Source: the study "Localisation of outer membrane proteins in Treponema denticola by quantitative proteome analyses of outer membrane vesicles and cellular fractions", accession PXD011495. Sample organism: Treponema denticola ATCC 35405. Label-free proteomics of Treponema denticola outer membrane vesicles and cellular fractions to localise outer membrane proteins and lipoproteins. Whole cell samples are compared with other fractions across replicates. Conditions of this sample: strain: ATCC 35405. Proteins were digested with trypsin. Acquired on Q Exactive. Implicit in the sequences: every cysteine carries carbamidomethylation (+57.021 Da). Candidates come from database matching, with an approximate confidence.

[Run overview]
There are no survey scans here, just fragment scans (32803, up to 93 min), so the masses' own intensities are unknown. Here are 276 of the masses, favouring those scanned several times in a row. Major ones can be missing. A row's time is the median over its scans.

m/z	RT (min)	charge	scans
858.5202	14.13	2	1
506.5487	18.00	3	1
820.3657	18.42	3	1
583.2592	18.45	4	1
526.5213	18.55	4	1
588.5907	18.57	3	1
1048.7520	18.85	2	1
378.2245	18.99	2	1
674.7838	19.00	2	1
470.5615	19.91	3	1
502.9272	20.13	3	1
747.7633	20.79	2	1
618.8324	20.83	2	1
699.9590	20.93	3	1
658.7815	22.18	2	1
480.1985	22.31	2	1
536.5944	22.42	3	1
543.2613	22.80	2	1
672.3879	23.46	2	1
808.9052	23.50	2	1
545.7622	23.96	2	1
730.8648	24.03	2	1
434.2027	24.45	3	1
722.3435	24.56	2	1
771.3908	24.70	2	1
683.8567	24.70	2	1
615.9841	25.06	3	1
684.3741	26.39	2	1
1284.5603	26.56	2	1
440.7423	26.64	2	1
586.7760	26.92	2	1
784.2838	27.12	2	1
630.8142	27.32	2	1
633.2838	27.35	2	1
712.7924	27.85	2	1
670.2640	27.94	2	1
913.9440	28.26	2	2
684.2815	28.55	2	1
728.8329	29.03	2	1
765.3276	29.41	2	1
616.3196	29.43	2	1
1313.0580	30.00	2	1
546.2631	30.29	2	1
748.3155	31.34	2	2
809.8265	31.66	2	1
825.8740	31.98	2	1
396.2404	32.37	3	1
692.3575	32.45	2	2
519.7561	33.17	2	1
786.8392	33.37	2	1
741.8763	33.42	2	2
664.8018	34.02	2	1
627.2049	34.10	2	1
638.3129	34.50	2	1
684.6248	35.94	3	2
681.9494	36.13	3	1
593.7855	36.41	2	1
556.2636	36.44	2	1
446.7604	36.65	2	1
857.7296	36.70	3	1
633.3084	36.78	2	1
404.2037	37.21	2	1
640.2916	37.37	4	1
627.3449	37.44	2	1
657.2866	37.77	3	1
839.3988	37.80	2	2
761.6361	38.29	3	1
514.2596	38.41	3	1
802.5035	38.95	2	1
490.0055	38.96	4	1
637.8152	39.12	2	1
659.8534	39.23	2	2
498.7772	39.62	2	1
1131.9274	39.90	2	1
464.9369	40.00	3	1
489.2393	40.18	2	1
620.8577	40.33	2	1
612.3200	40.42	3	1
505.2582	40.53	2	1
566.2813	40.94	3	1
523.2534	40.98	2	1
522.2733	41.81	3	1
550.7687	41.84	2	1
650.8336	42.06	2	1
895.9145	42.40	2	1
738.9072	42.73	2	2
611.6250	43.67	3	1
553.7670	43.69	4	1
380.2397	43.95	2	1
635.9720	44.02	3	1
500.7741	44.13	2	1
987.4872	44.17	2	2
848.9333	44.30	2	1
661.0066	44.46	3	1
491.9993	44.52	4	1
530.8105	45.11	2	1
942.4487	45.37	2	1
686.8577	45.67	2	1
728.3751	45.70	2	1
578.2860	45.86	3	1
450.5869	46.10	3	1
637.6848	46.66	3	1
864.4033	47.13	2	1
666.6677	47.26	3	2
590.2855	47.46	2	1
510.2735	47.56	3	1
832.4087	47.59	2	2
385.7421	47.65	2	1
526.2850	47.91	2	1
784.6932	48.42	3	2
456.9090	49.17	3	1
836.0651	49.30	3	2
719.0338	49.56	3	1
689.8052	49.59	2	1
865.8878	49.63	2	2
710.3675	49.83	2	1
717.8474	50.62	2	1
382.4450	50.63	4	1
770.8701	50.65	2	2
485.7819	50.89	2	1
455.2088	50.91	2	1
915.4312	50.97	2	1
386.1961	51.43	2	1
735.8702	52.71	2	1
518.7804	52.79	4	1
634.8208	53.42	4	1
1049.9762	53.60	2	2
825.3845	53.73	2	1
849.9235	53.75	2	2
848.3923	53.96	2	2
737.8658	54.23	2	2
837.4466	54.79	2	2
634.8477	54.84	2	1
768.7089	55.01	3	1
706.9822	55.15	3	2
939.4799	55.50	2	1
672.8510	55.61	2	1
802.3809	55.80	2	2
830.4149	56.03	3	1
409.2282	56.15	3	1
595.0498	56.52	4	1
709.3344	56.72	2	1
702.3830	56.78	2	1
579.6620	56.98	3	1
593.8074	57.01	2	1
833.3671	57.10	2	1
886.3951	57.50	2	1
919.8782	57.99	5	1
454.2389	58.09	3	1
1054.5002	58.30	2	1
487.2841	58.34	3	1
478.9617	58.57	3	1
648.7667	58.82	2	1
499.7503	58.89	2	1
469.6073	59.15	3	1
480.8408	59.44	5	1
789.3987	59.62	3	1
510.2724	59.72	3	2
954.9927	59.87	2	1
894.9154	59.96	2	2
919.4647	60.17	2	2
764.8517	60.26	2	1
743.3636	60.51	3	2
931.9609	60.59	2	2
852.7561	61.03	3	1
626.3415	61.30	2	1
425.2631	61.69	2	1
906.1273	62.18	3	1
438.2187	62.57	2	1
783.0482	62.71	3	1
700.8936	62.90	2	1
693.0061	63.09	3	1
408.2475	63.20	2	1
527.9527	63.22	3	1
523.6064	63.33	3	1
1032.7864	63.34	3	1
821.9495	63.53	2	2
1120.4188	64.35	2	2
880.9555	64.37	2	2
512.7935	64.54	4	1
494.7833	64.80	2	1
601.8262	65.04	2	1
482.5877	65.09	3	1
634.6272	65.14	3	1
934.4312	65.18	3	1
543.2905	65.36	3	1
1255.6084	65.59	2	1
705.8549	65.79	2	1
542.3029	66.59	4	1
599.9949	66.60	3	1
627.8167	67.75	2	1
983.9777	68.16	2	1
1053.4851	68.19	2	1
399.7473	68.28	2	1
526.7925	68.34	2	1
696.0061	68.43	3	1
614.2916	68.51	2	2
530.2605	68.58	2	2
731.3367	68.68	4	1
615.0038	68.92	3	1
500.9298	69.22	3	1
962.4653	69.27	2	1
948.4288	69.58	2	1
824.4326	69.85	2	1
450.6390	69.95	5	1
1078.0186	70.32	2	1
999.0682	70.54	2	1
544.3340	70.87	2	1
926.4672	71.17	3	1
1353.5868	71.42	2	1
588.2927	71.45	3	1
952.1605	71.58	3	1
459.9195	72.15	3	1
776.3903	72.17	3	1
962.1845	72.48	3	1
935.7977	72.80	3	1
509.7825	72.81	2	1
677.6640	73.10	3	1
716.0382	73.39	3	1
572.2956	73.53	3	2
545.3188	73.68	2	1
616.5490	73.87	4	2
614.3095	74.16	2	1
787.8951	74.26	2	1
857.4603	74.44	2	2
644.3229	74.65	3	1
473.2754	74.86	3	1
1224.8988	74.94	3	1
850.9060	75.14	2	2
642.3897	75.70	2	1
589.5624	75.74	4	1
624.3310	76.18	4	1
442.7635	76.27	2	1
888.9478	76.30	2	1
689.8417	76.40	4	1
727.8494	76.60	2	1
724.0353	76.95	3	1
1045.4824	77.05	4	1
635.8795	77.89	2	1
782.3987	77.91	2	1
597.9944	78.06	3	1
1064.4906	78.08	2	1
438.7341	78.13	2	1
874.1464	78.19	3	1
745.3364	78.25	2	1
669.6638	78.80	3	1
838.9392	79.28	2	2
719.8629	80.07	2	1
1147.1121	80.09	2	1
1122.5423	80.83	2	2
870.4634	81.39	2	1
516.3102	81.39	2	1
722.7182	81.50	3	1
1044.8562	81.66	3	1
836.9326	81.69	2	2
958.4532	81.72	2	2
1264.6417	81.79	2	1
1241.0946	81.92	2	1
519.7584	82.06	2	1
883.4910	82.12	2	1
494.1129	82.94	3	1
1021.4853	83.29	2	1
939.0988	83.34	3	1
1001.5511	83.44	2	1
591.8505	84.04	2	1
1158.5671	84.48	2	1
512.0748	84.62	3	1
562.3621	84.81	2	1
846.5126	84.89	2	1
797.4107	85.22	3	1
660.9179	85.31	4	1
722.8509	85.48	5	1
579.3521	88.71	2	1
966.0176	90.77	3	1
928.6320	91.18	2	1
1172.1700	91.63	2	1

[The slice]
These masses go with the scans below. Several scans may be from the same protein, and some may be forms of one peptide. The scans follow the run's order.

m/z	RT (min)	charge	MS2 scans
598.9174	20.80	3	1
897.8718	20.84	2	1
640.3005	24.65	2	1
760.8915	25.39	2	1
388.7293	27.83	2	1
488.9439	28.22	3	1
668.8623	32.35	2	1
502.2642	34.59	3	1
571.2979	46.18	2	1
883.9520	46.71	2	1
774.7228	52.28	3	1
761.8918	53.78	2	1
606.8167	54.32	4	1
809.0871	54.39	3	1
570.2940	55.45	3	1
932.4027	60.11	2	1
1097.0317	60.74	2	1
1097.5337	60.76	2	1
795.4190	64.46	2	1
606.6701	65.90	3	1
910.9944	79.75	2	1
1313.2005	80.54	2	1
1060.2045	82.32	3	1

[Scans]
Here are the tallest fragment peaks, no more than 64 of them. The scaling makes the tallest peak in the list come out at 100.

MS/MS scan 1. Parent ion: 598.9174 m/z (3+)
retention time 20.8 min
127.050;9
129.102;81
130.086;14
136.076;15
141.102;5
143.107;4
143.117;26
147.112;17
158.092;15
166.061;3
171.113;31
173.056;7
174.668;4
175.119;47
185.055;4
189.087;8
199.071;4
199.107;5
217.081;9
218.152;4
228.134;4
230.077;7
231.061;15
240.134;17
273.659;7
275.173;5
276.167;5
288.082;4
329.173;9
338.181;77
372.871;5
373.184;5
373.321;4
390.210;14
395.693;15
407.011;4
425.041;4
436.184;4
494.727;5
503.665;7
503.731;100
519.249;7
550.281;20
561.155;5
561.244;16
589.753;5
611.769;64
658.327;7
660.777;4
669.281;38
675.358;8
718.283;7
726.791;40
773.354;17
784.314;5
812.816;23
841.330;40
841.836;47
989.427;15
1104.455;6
Assignments:
mz,ion
143.117,a_2
158.092,y_1-NH3
171.113,b_2
173.056,GD internal
175.119,y_1
189.087,DT-CO internal
199.071,DT-H2O internal
217.081,DT internal
228.134,b_3
230.077,GGD internal
231.061,DD internal
273.659,y_4^2
276.167,y_2
288.082,GDD internal
329.173,y_5-H2O^2
338.181,y_5^2
373.184,y_3-NH3
390.210,y_3
395.693,y_6^2
494.727,y_8-H2O^2
503.731,y_8^2
561.244,y_9^2
611.769,y_10^2
658.327,y_5-NH3
669.281,y_11^2
675.358,y_5
718.283,y_12-NH3^2
726.791,y_12^2
773.354,y_6-NH3
784.314,y_13^2
812.816,y_14^2
841.330,y_15^2
841.836,y_15^2 iso1
989.427,y_8-NH3
1104.455,y_9-NH3
Rank 1: LGGDDDTDSEDERNTR
Conf.: secure, 99%
Source protein: Alpha-2-macroglobulin family protein (TDE_2137, Q73KT0)

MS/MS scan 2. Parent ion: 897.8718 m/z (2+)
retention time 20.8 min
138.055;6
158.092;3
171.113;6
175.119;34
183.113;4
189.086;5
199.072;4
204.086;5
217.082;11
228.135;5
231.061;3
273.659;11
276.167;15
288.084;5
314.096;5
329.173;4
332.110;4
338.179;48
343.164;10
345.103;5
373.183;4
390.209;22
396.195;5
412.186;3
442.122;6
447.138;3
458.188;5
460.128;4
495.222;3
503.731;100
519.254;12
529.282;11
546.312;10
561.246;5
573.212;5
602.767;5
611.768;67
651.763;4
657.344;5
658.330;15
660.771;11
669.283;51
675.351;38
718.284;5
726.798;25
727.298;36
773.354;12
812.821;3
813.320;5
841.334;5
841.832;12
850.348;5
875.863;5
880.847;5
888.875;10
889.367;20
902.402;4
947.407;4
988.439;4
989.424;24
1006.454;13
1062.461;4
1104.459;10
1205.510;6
The same neutral mass as scan 1, in a different charge state and at about the same time. The peaks in common include scan 1's y_5, y_8^2, y_9^2, y_10^2, y_11^2, y_12^2, y_14^2 and y_15^2.
Assignments:
mz,ion
158.092,y_1-NH3
171.113,b_2
175.119,y_1
189.086,DT-CO internal
199.072,DT-H2O internal
217.082,DT internal
228.135,b_3
231.061,DD internal
276.167,y_2
288.084,GDD internal
332.110,DDT internal
343.164,b_4
345.103,GGDD internal
373.183,y_3-NH3
390.209,y_3
447.138,DDDT internal
458.188,b_5
495.222,y_8-NH3^2
503.731,y_8^2
529.282,y_4-NH3
546.312,y_4
561.246,y_9^2
573.212,b_6
602.767,y_10-H2O^2
611.768,y_10^2
657.344,y_5-H2O
658.330,y_5-NH3
660.771,y_11-NH3^2
669.283,y_11^2
675.351,y_5
718.284,y_12-NH3^2
726.798,y_12^2
727.298,y_12^2 iso1
773.354,y_6-NH3
812.821,y_14^2
813.320,y_14^2 iso1
841.334,y_15^2
888.875,precursor-H2O^2
889.367,precursor-NH3^2
902.402,y_7-NH3
988.439,y_8-H2O
989.424,y_8-NH3
1006.454,y_8
1104.459,y_9-NH3
1205.510,y_10-NH3
Rank 1: LGGDDDTDSEDERNTR
Conf.: secure, 99%
Source protein: Alpha-2-macroglobulin family protein (TDE_2137, Q73KT0)

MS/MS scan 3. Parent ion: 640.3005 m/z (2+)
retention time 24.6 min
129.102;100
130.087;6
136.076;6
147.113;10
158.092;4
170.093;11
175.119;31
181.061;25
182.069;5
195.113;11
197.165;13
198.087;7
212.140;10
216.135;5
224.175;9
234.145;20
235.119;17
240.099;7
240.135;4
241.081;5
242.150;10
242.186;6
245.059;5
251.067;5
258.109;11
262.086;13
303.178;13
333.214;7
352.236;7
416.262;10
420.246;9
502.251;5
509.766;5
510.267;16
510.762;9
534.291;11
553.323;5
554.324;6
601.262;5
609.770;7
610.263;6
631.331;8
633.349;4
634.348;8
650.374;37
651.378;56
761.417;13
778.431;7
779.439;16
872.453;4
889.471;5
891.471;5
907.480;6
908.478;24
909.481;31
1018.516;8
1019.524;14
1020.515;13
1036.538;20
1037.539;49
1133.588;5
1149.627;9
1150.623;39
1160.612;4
Assignments:
mz,ion
129.102,y_1-H2O
130.087,y_1-NH3
147.113,y_1
198.087,b_2-CH4SO
216.135,y_2-H2O
234.145,y_2
245.059,b_2-NH3
262.086,b_2
333.214,y_3
420.246,y_4
509.766,y_9^2
534.291,y_5
761.417,y_7
872.453,y_8-NH3
889.471,y_8
1018.516,y_9
Rank 1: NM[+15.9949]EQNLNSVSK
Conf.: probable, 90%
Source protein: Alpha-2-macroglobulin family protein (TDE_2137, Q73KT0)
Probably mixed in: KLQEQPHIQR, 2+, precursor 638.86. Ions: y_1 175.119, b_2 242.186, y_2 303.178, y_3 416.262, y_4 553.323, y_5 650.374, y_6 778.431, y_7 907.480

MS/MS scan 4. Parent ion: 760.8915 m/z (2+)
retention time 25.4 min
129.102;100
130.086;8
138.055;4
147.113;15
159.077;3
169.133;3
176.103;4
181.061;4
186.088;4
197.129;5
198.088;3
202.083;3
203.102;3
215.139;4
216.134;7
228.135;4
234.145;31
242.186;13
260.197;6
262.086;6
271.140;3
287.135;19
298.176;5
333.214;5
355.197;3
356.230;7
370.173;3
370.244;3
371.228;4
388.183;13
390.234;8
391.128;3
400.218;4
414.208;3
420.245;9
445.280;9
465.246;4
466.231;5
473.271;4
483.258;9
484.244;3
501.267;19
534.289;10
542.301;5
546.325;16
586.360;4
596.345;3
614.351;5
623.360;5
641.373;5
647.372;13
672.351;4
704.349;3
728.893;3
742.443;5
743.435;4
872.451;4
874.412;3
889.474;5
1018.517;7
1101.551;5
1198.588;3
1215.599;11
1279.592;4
Against scan 3, this peptide measures about 241.18 Da heavier. Shared peaks include that scan's y_1, y_2, y_3, y_4, y_5, y_8 and y_9.
Assignments:
mz,ion
129.102,y_1-H2O
130.086,y_1-NH3
147.113,y_1
216.134,y_2-H2O
234.145,y_2
242.186,b_2
333.214,y_3
356.230,b_3
388.183,NSVS internal
391.128,NM[+15.9949]E internal
420.245,y_4
534.289,y_5
647.372,y_6
672.351,y_12-CH4SO^2
704.349,y_12^2
728.893,precursor-CH4SO^2
872.451,y_8-NH3
874.412,b_7
889.474,y_8
1018.517,y_9
1101.551,y_10-CH4SO
1215.599,y_11-CH4SO
1279.592,y_11
Rank 1: LKNM[+15.9949]EQNLNSVSK
Conf.: secure, 99%
Source protein: Alpha-2-macroglobulin family protein (TDE_2137, Q73KT0)

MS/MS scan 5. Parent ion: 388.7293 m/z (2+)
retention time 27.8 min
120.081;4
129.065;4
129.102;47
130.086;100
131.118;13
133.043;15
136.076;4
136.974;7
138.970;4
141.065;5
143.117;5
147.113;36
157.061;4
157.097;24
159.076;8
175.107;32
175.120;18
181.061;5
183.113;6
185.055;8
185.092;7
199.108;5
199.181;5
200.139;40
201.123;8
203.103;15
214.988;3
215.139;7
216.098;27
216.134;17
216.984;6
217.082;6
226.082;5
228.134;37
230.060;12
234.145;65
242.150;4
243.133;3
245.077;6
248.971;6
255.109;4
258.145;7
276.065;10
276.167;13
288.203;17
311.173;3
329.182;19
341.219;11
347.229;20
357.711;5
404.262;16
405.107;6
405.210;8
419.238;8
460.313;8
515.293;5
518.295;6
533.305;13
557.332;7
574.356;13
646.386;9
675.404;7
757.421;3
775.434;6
Assignments:
mz,ion
129.102,y_1-H2O
130.086,y_1-NH3
147.113,y_1
175.107,a_2
185.092,b_2-H2O
203.103,b_2
216.134,y_2-H2O
234.145,y_2
311.173,TNL-H2O internal
329.182,TNL internal
341.219,NLI internal
347.229,y_3
460.313,y_4
557.332,y_5-NH3
574.356,y_5
675.404,y_6
Rank 1: TTNLISK
Conf.: secure, 99%
Source protein: Alpha-2-macroglobulin family protein (TDE_2137, Q73KT0)
Probably mixed in: LCDELETRK, 3+, precursor 388.53. Ions: y_3 404.262, y_4 533.305, y_5 646.386, y_6 775.434

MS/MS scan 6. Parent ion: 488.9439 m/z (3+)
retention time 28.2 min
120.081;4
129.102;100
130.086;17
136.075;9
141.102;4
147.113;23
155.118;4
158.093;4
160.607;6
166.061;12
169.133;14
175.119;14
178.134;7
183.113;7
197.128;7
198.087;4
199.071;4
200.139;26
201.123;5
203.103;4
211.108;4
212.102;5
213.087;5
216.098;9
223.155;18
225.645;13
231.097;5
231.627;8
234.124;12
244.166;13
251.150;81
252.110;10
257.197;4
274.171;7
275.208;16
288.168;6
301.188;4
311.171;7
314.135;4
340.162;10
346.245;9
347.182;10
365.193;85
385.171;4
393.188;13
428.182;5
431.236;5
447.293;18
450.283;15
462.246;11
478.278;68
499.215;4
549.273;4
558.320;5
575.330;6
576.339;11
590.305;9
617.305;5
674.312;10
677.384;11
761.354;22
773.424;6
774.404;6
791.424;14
Assignments:
mz,ion
129.102,y_1-H2O
130.086,y_1-NH3
147.113,y_1
169.133,PV-CO internal
197.128,PV internal
198.087,NT-H2O internal
200.139,AK internal
203.103,TE-CO internal
213.087,TE-H2O internal
216.098,NT internal
223.155,a_2
231.097,TE internal
251.150,b_2
252.110,HN internal
257.197,y_2-H2O
275.208,y_2
288.168,b_5^2
301.188,TAK internal
311.171,PVN internal
346.245,y_3
347.182,b_3-H2O
365.193,b_3
447.293,y_4
450.283,a_4
462.246,HNIP internal
478.278,b_4
558.320,y_5-H2O
575.330,b_5
576.339,y_5
677.384,y_6
774.404,y_7-NH3
791.424,y_7
Rank 1: LHNIPVNTETAKK
Conf.: secure, 99%
Source protein: Alpha-2-macroglobulin family protein (TDE_2137, Q73KT0)

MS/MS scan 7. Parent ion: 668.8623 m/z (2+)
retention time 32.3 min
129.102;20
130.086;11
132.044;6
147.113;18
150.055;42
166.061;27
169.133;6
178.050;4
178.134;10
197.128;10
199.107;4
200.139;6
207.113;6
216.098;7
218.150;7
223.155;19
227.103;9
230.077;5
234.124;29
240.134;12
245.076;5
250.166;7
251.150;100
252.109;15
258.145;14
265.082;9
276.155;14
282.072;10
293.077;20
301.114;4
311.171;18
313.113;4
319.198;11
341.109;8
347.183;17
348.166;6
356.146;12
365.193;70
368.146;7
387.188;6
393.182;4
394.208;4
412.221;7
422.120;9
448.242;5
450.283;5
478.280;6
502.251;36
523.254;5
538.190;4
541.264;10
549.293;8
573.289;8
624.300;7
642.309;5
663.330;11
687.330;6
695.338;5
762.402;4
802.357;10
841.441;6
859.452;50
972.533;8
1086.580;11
Compared with scan 6, this peptide measures about 128.10 Da lighter. The peaks in common include that scan's b_2, b_3, b_4 and y_1. Moved by the same mass: scan 6's y_3 to 218.150 (y_2 here), y_4 to 319.198 (y_3 here), y_5 to 448.242 (y_4 here), y_6 to 549.293 (y_5 here), y_7 to 663.330 (y_6 here).
Assignments:
mz,ion
129.102,y_1-H2O
130.086,y_1-NH3
147.113,y_1
169.133,PV-CO internal
197.128,PV internal
200.139,y_2-H2O
216.098,NT internal
218.150,y_2
223.155,a_2
251.150,b_2
252.109,HN internal
311.171,PVN internal
319.198,y_3
347.183,b_3-H2O
348.166,b_3-NH3
365.193,b_3
412.221,PVNT internal
448.242,y_4
450.283,a_4
478.280,b_4
541.264,PVNTE internal
549.293,y_5
642.309,PVNTET internal
663.330,y_6
762.402,y_7
841.441,y_8-H2O
859.452,y_8
972.533,y_9
1086.580,y_10
Rank 1: LHNIPVNTETAK
Conf.: secure, 99%
Source protein: Alpha-2-macroglobulin family protein (TDE_2137, Q73KT0)

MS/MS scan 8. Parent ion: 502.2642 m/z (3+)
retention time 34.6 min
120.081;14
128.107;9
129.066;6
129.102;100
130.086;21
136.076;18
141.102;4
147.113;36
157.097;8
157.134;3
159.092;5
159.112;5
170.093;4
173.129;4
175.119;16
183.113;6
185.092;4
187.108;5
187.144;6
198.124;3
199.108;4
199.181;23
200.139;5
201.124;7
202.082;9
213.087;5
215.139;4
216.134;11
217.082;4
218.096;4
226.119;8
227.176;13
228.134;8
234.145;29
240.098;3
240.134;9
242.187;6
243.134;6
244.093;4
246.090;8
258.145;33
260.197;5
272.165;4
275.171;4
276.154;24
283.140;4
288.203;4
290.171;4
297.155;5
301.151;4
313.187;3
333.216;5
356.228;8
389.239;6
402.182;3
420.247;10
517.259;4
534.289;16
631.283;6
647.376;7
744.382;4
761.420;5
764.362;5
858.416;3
Against scan 4, this peptide measures about 16.00 Da lighter. The peaks in common include that scan's b_2, b_3, y_1, y_2, y_3, y_4, y_5 and y_6. Moved by the same mass: scan 4's b_7 to 858.416.
Assignments:
mz,ion
129.102,y_1-H2O
130.086,y_1-NH3
147.113,y_1
216.134,y_2-H2O
234.145,y_2
242.187,b_2
283.140,NSV-H2O internal
301.151,NSV internal
333.216,y_3
356.228,b_3
420.247,y_4
517.259,y_5-NH3
534.289,y_5
647.376,y_6
744.382,b_6
761.420,y_7
858.416,b_7
Rank 1: LKNMEQNLNSVSK
Conf.: secure, 99%
Source protein: Alpha-2-macroglobulin family protein (TDE_2137, Q73KT0)

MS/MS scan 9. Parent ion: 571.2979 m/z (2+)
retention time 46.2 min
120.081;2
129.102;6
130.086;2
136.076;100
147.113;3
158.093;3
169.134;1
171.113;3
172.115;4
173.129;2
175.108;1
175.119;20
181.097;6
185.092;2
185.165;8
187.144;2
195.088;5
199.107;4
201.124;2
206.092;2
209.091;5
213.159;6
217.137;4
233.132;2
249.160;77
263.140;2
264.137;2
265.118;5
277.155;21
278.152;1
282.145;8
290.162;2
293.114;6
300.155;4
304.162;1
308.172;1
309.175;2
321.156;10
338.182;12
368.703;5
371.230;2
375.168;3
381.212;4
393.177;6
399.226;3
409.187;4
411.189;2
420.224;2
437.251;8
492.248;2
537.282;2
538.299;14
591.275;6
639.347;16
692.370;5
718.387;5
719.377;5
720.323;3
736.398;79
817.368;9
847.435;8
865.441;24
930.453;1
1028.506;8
Assignments:
mz,ion
136.076,immonium Y
158.093,y_1-NH3
171.113,PT-CO internal
173.129,TV-CO internal
175.119,y_1
181.097,PT-H2O internal
199.107,PT internal
201.124,TV internal
249.160,a_2
263.140,VY internal
265.118,YE-CO internal
277.155,b_2
282.145,PTT-H2O internal
293.114,YE internal
300.155,PTT internal
321.156,y_2-NH3
338.182,y_2
368.703,y_6^2
399.226,PTTV internal
420.224,y_3-NH3
437.251,y_3
538.299,y_4
639.347,y_5
718.387,y_6-H2O
719.377,y_6-NH3
736.398,y_6
847.435,y_7-H2O
865.441,y_7
1028.506,y_8
Rank 1: LYEPTTVYR
Conf.: secure, 99%
Source protein: Alpha-2-macroglobulin family protein (TDE_2137, Q73KT0)

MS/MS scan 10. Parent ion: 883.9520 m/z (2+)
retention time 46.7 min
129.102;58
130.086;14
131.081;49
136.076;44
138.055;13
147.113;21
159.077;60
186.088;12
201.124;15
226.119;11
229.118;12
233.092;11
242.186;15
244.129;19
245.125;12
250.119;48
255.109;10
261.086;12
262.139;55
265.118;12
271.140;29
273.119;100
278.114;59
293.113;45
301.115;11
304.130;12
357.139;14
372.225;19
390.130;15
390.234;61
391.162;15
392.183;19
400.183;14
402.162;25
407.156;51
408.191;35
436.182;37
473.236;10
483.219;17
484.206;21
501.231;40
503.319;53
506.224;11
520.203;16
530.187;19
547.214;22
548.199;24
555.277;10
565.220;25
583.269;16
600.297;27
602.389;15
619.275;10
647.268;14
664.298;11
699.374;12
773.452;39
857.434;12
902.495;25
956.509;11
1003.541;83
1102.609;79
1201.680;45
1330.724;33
Assignments:
mz,ion
129.102,y_1-H2O
130.086,y_1-NH3
131.081,a_2
136.076,immonium Y
147.113,y_1
159.077,b_2
186.088,AN internal
201.124,VT internal
229.118,EV internal
242.186,IK internal
244.129,y_2-H2O
245.125,a_3
250.119,NY-CO internal
255.109,b_3-H2O
262.139,y_2
265.118,YE-CO internal
271.140,GNV internal
273.119,b_3
278.114,NY internal
293.113,YE internal
301.115,EGN internal
372.225,y_3-H2O
390.234,y_3
392.183,YEV internal
400.183,EGNV internal
402.162,TEGN internal
407.156,NYE internal
436.182,b_4
503.319,y_4
506.224,NYEV internal
547.214,b_5-H2O
548.199,b_5-NH3
565.220,b_5
602.389,y_5
647.268,b_6-NH3
664.298,b_6
773.452,y_7
902.495,y_8
1003.541,y_9
1102.609,y_10
1201.680,y_11
1330.724,y_12
Rank 1: SANYEVVTEGNVIKDK isolated at M+1
Conf.: secure, 99%
Source protein: Alpha-2-macroglobulin family protein (TDE_2137, Q73KT0)

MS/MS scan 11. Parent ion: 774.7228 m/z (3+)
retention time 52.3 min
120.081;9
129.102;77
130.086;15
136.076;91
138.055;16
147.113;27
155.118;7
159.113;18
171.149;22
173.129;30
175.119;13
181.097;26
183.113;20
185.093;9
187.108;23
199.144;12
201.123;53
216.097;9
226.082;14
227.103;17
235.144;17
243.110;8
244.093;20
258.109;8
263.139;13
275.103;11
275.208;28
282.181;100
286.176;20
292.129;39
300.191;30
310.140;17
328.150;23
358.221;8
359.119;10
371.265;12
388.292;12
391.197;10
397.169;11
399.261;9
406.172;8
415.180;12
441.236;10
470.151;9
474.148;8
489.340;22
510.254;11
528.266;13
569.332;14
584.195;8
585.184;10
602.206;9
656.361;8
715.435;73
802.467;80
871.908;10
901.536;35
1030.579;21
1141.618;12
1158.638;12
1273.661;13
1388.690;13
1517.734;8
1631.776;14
Assignments:
mz,ion
129.102,y_1-H2O
130.086,y_1-NH3
136.076,immonium Y
147.113,y_1
159.113,SV-CO internal
171.149,VV-CO internal
173.129,a_2
183.113,b_2-H2O
185.093,SP internal
187.108,SV internal
199.144,VV internal
201.123,b_2
216.097,NE-CO internal
226.082,NE-H2O internal
227.103,PE internal
235.144,VY-CO internal
243.110,QN internal
244.093,NE internal
258.109,QE internal
263.139,VY internal
275.208,y_2
282.181,b_3-H2O
286.176,SVV internal
292.129,YQ internal
300.191,b_3
310.140,PET-H2O internal
328.150,PET internal
358.221,y_6^2
359.119,NED internal
371.265,y_3-NH3
388.292,y_3
391.197,VYQ internal
399.261,b_4
406.172,YQN internal
415.180,SPET internal
441.236,PETL internal
474.148,NEDD internal
489.340,y_4
569.332,PETLK internal
715.435,y_6
802.467,y_7
871.908,y_15-NH3^2
901.536,y_8
1030.579,y_9
1141.618,y_10-NH3
1158.638,y_10
1273.661,y_11
1388.690,y_12
1517.734,y_13
1631.776,y_14
Rank 1: LSVVYQNEDDQEVSPETLKK isolated at M+1
Conf.: secure, 99%
Source protein: Alpha-2-macroglobulin family protein (TDE_2137, Q73KT0)

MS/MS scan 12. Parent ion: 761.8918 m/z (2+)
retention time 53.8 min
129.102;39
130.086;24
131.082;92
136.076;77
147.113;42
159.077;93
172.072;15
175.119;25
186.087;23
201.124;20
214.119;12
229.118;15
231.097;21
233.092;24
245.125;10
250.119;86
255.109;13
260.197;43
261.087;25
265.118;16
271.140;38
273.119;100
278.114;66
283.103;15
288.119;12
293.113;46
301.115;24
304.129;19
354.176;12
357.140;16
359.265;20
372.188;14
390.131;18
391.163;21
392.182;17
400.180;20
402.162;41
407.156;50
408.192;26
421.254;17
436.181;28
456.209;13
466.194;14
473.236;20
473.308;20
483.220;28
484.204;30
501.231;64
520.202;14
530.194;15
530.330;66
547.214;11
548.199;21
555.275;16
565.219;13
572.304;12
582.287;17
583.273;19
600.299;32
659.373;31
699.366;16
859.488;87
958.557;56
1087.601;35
Assignments:
mz,ion
129.102,y_1-H2O
130.086,y_1-NH3
131.082,a_2
136.076,immonium Y
147.113,y_1
159.077,b_2
172.072,GN internal
186.087,AN internal
201.124,VT internal
214.119,NV internal
229.118,EV internal
231.097,TE internal
245.125,a_3
250.119,NY-CO internal
255.109,b_3-H2O
260.197,y_2
265.118,YE-CO internal
271.140,GNV internal
273.119,b_3
278.114,NY internal
283.103,EGN-H2O internal
288.119,TEG internal
293.113,YE internal
301.115,EGN internal
359.265,y_3
392.182,YEV internal
400.180,EGNV internal
402.162,TEGN internal
407.156,NYE internal
436.181,b_4
473.308,y_4
530.330,y_5
547.214,b_5-H2O
548.199,b_5-NH3
565.219,b_5
659.373,y_6
859.488,y_8
958.557,y_9
1087.601,y_10
Rank 1: SANYEVVTEGNVIK
Conf.: secure, 99%
Source protein: Alpha-2-macroglobulin family protein (TDE_2137, Q73KT0)

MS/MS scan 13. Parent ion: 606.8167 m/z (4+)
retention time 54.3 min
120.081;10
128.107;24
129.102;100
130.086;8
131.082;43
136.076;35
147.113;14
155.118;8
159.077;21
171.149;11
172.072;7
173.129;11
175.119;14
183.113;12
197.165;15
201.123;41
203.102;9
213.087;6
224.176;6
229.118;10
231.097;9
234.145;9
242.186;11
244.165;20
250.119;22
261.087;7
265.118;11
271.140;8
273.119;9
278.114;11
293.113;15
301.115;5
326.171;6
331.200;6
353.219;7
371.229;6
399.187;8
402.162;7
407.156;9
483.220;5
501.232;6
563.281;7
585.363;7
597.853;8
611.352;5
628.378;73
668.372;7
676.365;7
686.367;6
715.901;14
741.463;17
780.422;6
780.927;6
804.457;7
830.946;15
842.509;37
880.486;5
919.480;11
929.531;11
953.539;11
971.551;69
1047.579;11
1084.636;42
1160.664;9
Assignments:
mz,ion
129.102,y_1-H2O
130.086,y_1-NH3
131.082,a_2
136.076,immonium Y
147.113,y_1
159.077,b_2
234.145,y_2
271.140,GNV internal
273.119,b_3
301.115,EGN internal
402.162,TEGN internal
407.156,NYE internal
563.281,y_5
676.365,y_6
715.901,y_13^2
780.422,y_14^2
780.927,y_14^2 iso1
804.457,y_7
830.946,y_15^2
880.486,y_16^2
919.480,y_8
1047.579,y_9
1160.664,y_10
Rank 1: SANYEVVTEGNVIKDKLNNTSK isolated at M+1
Conf.: secure, 99%
Source protein: Alpha-2-macroglobulin family protein (TDE_2137, Q73KT0)

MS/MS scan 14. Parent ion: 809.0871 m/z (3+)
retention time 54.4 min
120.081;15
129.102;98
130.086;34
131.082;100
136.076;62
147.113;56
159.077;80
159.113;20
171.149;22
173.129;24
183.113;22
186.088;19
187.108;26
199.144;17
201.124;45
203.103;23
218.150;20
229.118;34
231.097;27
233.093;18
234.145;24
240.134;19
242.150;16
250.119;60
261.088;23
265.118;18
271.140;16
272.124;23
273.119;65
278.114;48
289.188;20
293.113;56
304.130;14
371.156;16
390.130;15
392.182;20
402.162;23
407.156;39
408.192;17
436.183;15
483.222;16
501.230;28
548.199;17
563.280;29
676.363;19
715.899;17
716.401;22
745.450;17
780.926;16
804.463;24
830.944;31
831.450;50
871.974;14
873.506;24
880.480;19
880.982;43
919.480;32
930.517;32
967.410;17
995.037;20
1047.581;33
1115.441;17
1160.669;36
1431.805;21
Assignments:
mz,ion
129.102,y_1-H2O
130.086,y_1-NH3
131.082,a_2
136.076,immonium Y
147.113,y_1
159.077,b_2
234.145,y_2
271.140,GNV internal
273.119,b_3
392.182,YEV internal
402.162,TEGN internal
407.156,NYE internal
436.183,b_4
548.199,b_5-NH3
563.280,y_5
676.363,y_6
715.899,y_13^2
716.401,y_13^2 iso1
804.463,y_7
830.944,y_15^2
831.450,y_15^2 iso1
871.974,y_16-NH3^2
880.480,y_16^2
880.982,y_16^2 iso1
919.480,y_8
1047.581,y_9
1160.669,y_10
Rank 1: SANYEVVTEGNVIKDKLNNTSK isolated at M+2
Conf.: probable, 90%
Could also be: SANYEVVTEGN[+0.9840]VIKDKLNNTSK isolated at M+1 [outside chance, 10%]
A deamidated peptide is hard to tell from a heavier isotope of the unmodified one.
Source protein: Alpha-2-macroglobulin family protein (TDE_2137, Q73KT0)

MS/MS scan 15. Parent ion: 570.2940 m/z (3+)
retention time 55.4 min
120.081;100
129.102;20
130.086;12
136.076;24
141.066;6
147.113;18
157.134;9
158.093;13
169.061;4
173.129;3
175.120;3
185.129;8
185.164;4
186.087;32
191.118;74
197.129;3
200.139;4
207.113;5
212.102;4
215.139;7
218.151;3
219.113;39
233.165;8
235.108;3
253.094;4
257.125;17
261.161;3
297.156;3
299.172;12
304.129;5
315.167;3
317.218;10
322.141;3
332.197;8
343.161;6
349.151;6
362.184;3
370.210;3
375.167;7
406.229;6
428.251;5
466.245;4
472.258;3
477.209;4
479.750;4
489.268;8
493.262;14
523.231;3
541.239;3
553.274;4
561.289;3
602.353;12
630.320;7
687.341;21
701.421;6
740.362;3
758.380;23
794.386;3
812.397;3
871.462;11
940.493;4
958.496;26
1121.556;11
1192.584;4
Assignments:
mz,ion
120.081,immonium F
129.102,y_1-H2O
130.086,y_1-NH3
136.076,immonium Y
147.113,y_1
157.134,LA-CO internal
158.093,AN-CO internal
185.129,LA internal
186.087,AN internal
191.118,a_2
200.139,y_2-H2O
207.113,AY-CO internal
218.151,y_2
219.113,b_2
233.165,FL-CO internal
235.108,AY internal
257.125,ANA internal
261.161,FL internal
299.172,LAN internal
304.129,AYS-H2O internal
322.141,AYS internal
332.197,b_3
349.151,NAY internal
370.210,LANA internal
406.229,y_4
479.750,y_10^2
493.262,y_5
561.289,y_11^2
630.320,y_6
687.341,y_7
740.362,y_8-H2O
758.380,y_8
871.462,y_9
940.493,y_10-H2O
958.496,y_10
1121.556,y_11
1192.584,y_12
Rank 1: AFLANAYSLAGHSSTAK
Conf.: secure, 99%
Source protein: Alpha-2-macroglobulin family protein (TDE_2137, Q73KT0)
Probably mixed in: ELHDKGVNLVLGDGIK, 3+, precursor 569.65. Ions: y_3 317.218, y_5 489.268, y_6 602.353, y_7 701.421

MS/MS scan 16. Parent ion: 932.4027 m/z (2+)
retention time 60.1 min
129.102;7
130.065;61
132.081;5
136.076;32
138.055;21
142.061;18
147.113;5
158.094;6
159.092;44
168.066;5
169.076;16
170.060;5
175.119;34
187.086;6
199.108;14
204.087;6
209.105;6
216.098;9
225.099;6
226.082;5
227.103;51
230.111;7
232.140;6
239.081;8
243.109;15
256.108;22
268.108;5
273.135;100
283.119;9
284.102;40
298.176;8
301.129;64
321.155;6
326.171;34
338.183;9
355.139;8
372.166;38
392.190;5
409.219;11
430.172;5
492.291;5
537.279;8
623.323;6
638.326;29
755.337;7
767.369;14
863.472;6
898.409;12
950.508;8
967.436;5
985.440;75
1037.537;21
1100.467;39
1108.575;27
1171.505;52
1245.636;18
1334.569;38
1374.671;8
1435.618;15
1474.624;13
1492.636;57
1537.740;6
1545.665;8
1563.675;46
Assignments:
mz,ion
136.076,immonium Y
158.094,y_1-NH3
159.092,immonium W
175.119,y_1
230.111,TQ internal
273.135,a_2
283.119,b_2-H2O
284.102,b_2-NH3
301.129,b_2
321.155,y_2-NH3
338.183,y_2
355.139,b_3-NH3
372.166,b_3
392.190,y_3-NH3
409.219,y_3
537.279,y_4
638.326,y_5
767.369,y_6
898.409,y_7
967.436,y_8-H2O
985.440,y_8
1100.467,y_9
1171.505,y_10
1334.569,y_11
1435.618,y_12
1474.624,y_13-H2O
1492.636,y_13
1545.665,y_14-H2O
1563.675,y_14
Rank 1: NWAGTYADSMETQAYR
Conf.: secure, 99%
Source protein: Alpha-2-macroglobulin family protein (TDE_2137, Q73KT0)

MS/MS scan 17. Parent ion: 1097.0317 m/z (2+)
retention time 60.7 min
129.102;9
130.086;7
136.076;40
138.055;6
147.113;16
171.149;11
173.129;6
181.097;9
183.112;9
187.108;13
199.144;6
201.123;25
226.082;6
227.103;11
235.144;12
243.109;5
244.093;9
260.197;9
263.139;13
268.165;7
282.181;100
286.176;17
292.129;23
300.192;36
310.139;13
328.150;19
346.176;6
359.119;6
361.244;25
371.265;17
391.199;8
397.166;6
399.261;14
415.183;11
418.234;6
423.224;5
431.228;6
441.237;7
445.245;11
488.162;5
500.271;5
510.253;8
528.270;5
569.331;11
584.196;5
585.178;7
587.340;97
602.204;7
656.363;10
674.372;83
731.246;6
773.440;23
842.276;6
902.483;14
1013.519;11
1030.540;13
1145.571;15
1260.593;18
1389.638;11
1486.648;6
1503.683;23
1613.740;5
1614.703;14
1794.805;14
Assignments:
mz,ion
129.102,y_1-H2O
130.086,y_1-NH3
136.076,immonium Y
147.113,y_1
171.149,VV-CO internal
173.129,a_2
183.112,b_2-H2O
187.108,SV internal
199.144,VV internal
201.123,b_2
226.082,NE-H2O internal
227.103,PE internal
235.144,VY-CO internal
243.109,QN internal
244.093,NE internal
260.197,y_2
263.139,VY internal
268.165,SVV-H2O internal
282.181,b_3-H2O
286.176,SVV internal
292.129,YQ internal
300.192,b_3
310.139,PET-H2O internal
328.150,PET internal
359.119,NED internal
361.244,y_3
371.265,a_4
391.199,VYQ internal
399.261,b_4
415.183,SPET internal
441.237,PETL internal
488.162,EDDQ internal
569.331,y_5-H2O
587.340,y_5
656.363,y_6-H2O
674.372,y_6
773.440,y_7
902.483,y_8
1013.519,y_9-NH3
1030.540,y_9
1145.571,y_10
1260.593,y_11
1389.638,y_12
1486.648,y_13-NH3
1503.683,y_13
1613.740,y_14-H2O
1614.703,y_14-NH3
1794.805,y_15
Rank 1: LSVVYQNEDDQEVSPETLK
Conf.: secure, 99%
Source protein: Alpha-2-macroglobulin family protein (TDE_2137, Q73KT0)

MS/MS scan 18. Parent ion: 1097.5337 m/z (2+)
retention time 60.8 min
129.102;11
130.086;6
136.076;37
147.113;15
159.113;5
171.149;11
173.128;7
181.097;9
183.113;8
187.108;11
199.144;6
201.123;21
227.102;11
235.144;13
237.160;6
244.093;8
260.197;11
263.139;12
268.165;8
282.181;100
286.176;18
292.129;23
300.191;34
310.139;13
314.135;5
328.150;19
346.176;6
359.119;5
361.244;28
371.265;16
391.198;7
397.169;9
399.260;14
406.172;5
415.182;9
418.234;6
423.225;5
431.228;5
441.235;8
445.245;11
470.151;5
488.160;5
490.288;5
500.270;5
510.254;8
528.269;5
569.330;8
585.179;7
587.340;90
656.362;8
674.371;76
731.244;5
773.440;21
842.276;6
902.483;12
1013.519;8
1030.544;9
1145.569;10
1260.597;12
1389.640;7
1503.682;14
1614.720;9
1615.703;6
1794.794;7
Assignments:
mz,ion
129.102,y_1-H2O
130.086,y_1-NH3
136.076,immonium Y
147.113,y_1
159.113,SV-CO internal
171.149,VV-CO internal
173.128,a_2
183.113,b_2-H2O
187.108,SV internal
199.144,VV internal
201.123,b_2
227.102,PE internal
235.144,VY-CO internal
244.093,NE internal
260.197,y_2
263.139,VY internal
268.165,SVV-H2O internal
282.181,b_3-H2O
286.176,SVV internal
292.129,YQ internal
300.191,b_3
310.139,PET-H2O internal
314.135,SPE internal
328.150,PET internal
359.119,NED internal
361.244,y_3
371.265,a_4
391.198,VYQ internal
399.260,b_4
406.172,YQN internal
415.182,SPET internal
441.235,PETL internal
488.160,EDDQ internal
490.288,y_4
569.330,y_5-H2O
587.340,y_5
656.362,y_6-H2O
674.371,y_6
773.440,y_7
902.483,y_8
1013.519,y_9-NH3
1030.544,y_9
1145.569,y_10
1260.597,y_11
1389.640,y_12
1503.682,y_13
1614.720,y_14-NH3
1794.794,y_15
Rank 1: LSVVYQNEDDQEVSPETLK isolated at M+1
Conf.: secure, 99%
Source protein: Alpha-2-macroglobulin family protein (TDE_2137, Q73KT0)

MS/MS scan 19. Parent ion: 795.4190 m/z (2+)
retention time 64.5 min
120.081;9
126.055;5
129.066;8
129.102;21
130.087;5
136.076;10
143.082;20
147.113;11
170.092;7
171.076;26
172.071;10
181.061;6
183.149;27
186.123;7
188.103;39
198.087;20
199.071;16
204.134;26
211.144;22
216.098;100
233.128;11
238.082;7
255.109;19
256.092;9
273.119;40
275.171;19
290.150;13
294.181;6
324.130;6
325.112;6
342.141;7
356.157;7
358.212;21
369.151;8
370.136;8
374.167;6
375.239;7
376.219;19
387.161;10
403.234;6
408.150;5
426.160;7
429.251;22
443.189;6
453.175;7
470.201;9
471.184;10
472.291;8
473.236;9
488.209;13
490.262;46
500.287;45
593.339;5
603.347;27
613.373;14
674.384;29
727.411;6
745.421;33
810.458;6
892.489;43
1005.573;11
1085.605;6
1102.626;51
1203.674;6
Assignments:
mz,ion
120.081,immonium F
129.066,AG internal
129.102,y_1-H2O
130.087,y_1-NH3
143.082,AA internal
147.113,y_1
172.071,GN internal
183.149,PI-CO internal
186.123,y_2-H2O
188.103,a_2
198.087,b_2-H2O
199.071,b_2-NH3
204.134,y_2
211.144,PI internal
216.098,b_2
255.109,b_3-H2O
256.092,b_3-NH3
273.119,b_3
275.171,y_3
290.150,FAA internal
358.212,y_4-H2O
369.151,b_4-H2O
370.136,b_4-NH3
374.167,TGNT internal
376.219,y_4
387.161,b_4
403.234,IFAA internal
429.251,PIFA internal
470.201,b_5-H2O
471.184,b_5-NH3
473.236,y_5-NH3
488.209,b_5
490.262,y_5
500.287,PIFAA internal
593.339,y_12-H2O^2
603.347,y_6
613.373,PIFAAI internal
674.384,y_7
727.411,y_8-H2O
745.421,y_8
892.489,y_9
1005.573,y_10
1085.605,y_11-NH3
1102.626,y_11
1203.674,y_12
Rank 1: NTGNTPIFAAINTAGK
Conf.: secure, 99%
Source protein: Alpha-2-macroglobulin family protein (TDE_2137, Q73KT0)

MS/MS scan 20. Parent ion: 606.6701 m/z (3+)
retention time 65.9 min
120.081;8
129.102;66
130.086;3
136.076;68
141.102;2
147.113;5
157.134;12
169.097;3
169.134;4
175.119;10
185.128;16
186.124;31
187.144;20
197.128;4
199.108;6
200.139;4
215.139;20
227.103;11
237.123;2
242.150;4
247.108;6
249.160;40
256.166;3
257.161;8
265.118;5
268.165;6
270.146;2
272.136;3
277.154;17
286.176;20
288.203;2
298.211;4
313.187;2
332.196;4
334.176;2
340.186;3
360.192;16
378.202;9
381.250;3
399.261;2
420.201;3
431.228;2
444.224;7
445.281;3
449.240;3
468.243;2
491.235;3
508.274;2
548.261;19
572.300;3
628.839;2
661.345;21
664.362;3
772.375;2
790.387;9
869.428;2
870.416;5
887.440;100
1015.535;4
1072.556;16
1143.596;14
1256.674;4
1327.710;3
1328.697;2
Assignments:
mz,ion
136.076,immonium Y
157.134,LA-CO internal
175.119,y_1
185.128,LA internal
186.124,GK internal
187.144,TL-CO internal
197.128,TL-H2O internal
199.108,PE-CO internal
215.139,TL internal
227.103,PE internal
237.123,YT-CO internal
242.150,LAG internal
247.108,YT-H2O internal
249.160,a_2
256.166,ALA internal
257.161,AGK internal
265.118,YT internal
268.165,TLA-H2O internal
272.136,y_2-NH3
277.154,b_2
286.176,TLA internal
298.211,LAL internal
313.187,ALAG internal
340.186,PEI internal
360.192,b_3-H2O
378.202,b_3
399.261,TLAL internal
420.201,y_3
444.224,y_8^2
449.240,YTLA internal
468.243,PEIGA internal
491.235,y_4
508.274,y_9^2
548.261,y_5
572.300,y_11^2
628.839,y_12^2
661.345,y_6
664.362,y_13^2
772.375,y_7-H2O
790.387,y_7
869.428,y_8-H2O
870.416,y_8-NH3
887.440,y_8
1015.535,y_9
1072.556,y_10
1143.596,y_11
1256.674,y_12
1327.710,y_13
Rank 1: LYTLALAGKPEIGAMNR
Conf.: secure, 99%
Source protein: Alpha-2-macroglobulin family protein (TDE_2137, Q73KT0)

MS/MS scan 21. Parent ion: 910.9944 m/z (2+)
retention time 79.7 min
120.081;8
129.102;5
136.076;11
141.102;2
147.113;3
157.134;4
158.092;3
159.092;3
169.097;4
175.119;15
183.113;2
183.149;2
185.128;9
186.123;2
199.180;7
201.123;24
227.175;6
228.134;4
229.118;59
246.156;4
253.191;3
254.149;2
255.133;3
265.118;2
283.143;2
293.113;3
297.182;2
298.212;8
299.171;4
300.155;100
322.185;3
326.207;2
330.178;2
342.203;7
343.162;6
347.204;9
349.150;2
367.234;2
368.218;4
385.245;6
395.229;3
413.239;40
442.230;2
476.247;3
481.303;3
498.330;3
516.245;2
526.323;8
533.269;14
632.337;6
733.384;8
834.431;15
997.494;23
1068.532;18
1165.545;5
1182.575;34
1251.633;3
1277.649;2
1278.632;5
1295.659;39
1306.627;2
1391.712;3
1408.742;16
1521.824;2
Assignments:
mz,ion
136.076,immonium Y
157.134,LA-CO internal
158.092,y_1-NH3
175.119,y_1
185.128,LA internal
199.180,LI-CO internal
201.123,a_2
227.175,LI internal
228.134,LN internal
229.118,b_2
246.156,y_2
265.118,YT internal
298.212,LAL internal
299.171,LNA internal
300.155,b_3
330.178,y_3-NH3
347.204,y_3
349.150,NAY internal
385.245,a_4
395.229,b_4-H2O
413.239,b_4
476.247,y_4
498.330,a_5
516.245,y_5-NH3
526.323,b_5
533.269,y_5
632.337,y_6
733.384,y_7
834.431,y_8
997.494,y_9
1068.532,y_10
1165.545,y_11-NH3
1182.575,y_11
1277.649,y_12-H2O
1278.632,y_12-NH3
1295.659,y_12
1391.712,y_13-NH3
1408.742,y_13
1521.824,y_14
Rank 1: DLALILNAYTTVGETAR
Conf.: secure, 99%
Source protein: Alpha-2-macroglobulin family protein (TDE_2137, Q73KT0)

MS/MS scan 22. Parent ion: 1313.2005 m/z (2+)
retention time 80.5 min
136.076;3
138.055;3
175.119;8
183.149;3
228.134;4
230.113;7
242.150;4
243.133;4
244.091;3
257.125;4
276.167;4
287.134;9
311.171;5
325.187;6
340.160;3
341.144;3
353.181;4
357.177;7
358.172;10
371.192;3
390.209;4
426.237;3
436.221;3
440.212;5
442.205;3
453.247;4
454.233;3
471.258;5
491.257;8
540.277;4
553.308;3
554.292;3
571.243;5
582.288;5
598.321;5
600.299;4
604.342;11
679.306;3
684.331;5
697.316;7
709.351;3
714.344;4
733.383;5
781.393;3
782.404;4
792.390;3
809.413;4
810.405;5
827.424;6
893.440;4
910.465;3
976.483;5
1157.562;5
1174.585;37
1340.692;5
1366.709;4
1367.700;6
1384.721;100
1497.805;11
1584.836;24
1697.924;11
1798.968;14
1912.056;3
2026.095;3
Assignments:
mz,ion
175.119,y_1
228.134,NL internal
230.113,b_2
242.150,GAL internal
243.133,LE internal
244.091,EN internal
257.125,QGA internal
276.167,y_2
287.134,b_3
340.160,b_4-H2O
341.144,b_4-NH3
357.177,LEN internal
358.172,b_4
371.192,GALE internal
390.209,y_3
442.205,PTGW internal
453.247,b_5-H2O
454.233,b_5-NH3
471.258,b_5
491.257,y_4
582.288,b_6-H2O
600.299,b_6
604.342,y_5
684.331,PTGWEI internal
697.316,b_7-NH3
714.344,b_7
733.383,y_6
809.413,b_8-H2O
810.405,b_8-NH3
827.424,b_8
910.465,b_9-H2O
976.483,y_8
1157.562,y_10-NH3
1174.585,y_10
1366.709,y_12-H2O
1367.700,y_12-NH3
1384.721,y_12
1497.805,y_13
1584.836,y_14
1697.924,y_15
1798.968,y_16
1912.056,y_17
2026.095,y_18
Rank 1: TQGALENLTLSIPIPTGWEITNTR
Conf.: secure, 99%
Source protein: Alpha-2-macroglobulin family protein (TDE_2137, Q73KT0)

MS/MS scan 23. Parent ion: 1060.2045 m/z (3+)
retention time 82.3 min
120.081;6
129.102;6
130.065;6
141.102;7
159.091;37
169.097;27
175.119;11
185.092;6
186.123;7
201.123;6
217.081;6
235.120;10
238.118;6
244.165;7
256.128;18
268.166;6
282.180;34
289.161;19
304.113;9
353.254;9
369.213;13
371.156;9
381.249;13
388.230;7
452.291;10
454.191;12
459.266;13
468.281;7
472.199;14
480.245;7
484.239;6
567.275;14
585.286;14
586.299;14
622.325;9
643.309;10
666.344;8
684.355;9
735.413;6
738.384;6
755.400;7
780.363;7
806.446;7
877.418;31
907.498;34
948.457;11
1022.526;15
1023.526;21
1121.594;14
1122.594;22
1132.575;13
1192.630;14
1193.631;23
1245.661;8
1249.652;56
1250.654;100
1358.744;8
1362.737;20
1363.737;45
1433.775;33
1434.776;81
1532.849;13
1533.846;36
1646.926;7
Assignments:
mz,ion
120.081,immonium F
129.102,y_1-H2O
159.091,immonium W
201.123,b_2
472.199,b_5-NH3
480.245,y_4
643.309,y_5
780.363,y_6
877.418,y_7
948.457,y_8
1132.575,y_10
1245.661,y_11
1358.744,y_12
Rank 1: ISSSNDWLSTQETAWILLALAPHYAFDK isolated at M+1
Conf.: probable, 85%
Source protein: Alpha-2-macroglobulin family protein (TDE_2137, Q73KT0)

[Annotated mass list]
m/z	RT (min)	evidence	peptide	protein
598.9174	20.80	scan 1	LGGDDDTDSEDERNTR	Alpha-2-macroglobulin family protein (Q73KT0)
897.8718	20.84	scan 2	LGGDDDTDSEDERNTR	Alpha-2-macroglobulin family protein (Q73KT0)
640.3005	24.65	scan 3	NM[+15.9949]EQNLNSVSK	Alpha-2-macroglobulin family protein (Q73KT0)
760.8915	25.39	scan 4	LKNM[+15.9949]EQNLNSVSK	Alpha-2-macroglobulin family protein (Q73KT0)
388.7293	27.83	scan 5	TTNLISK	Alpha-2-macroglobulin family protein (Q73KT0)
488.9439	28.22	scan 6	LHNIPVNTETAKK	Alpha-2-macroglobulin family protein (Q73KT0)
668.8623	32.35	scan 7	LHNIPVNTETAK	Alpha-2-macroglobulin family protein (Q73KT0)
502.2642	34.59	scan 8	LKNMEQNLNSVSK	Alpha-2-macroglobulin family protein (Q73KT0)
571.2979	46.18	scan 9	LYEPTTVYR	Alpha-2-macroglobulin family protein (Q73KT0)
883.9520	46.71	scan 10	SANYEVVTEGNVIKDK isolated at M+1	Alpha-2-macroglobulin family protein (Q73KT0)
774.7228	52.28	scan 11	LSVVYQNEDDQEVSPETLKK isolated at M+1	Alpha-2-macroglobulin family protein (Q73KT0)
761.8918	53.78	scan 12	SANYEVVTEGNVIK	Alpha-2-macroglobulin family protein (Q73KT0)
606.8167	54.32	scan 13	SANYEVVTEGNVIKDKLNNTSK isolated at M+1	Alpha-2-macroglobulin family protein (Q73KT0)
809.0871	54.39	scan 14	SANYEVVTEGNVIKDKLNNTSK isolated at M+2	Alpha-2-macroglobulin family protein (Q73KT0)
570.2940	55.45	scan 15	AFLANAYSLAGHSSTAK	Alpha-2-macroglobulin family protein (Q73KT0)
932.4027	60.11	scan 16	NWAGTYADSMETQAYR	Alpha-2-macroglobulin family protein (Q73KT0)
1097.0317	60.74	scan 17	LSVVYQNEDDQEVSPETLK	Alpha-2-macroglobulin family protein (Q73KT0)
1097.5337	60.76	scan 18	LSVVYQNEDDQEVSPETLK isolated at M+1	Alpha-2-macroglobulin family protein (Q73KT0)
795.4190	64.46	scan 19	NTGNTPIFAAINTAGK	Alpha-2-macroglobulin family protein (Q73KT0)
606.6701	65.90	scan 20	LYTLALAGKPEIGAMNR	Alpha-2-macroglobulin family protein (Q73KT0)
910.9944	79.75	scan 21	DLALILNAYTTVGETAR	Alpha-2-macroglobulin family protein (Q73KT0)
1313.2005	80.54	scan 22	TQGALENLTLSIPIPTGWEITNTR	Alpha-2-macroglobulin family protein (Q73KT0)
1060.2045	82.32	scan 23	ISSSNDWLSTQETAWILLALAPHYAFDK isolated at M+1	Alpha-2-macroglobulin family protein (Q73KT0)

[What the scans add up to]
- Scans 1, 2, 3, 4, 5, 6, 7, 8, 9, 10, 11, 12, 13, 14, 15, 16, 17, 18, 19, 20, 21, 22 and 23: 19 peptides of Alpha-2-macroglobulin family protein (TDE_2137, Q73KT0). These scans cover residues 1481-1543, 1549-1557, 1569-1592, 1596-1623, 1626-1660, 1665-1680, 1695-1714 and 1728-1767 of its 1834 residues.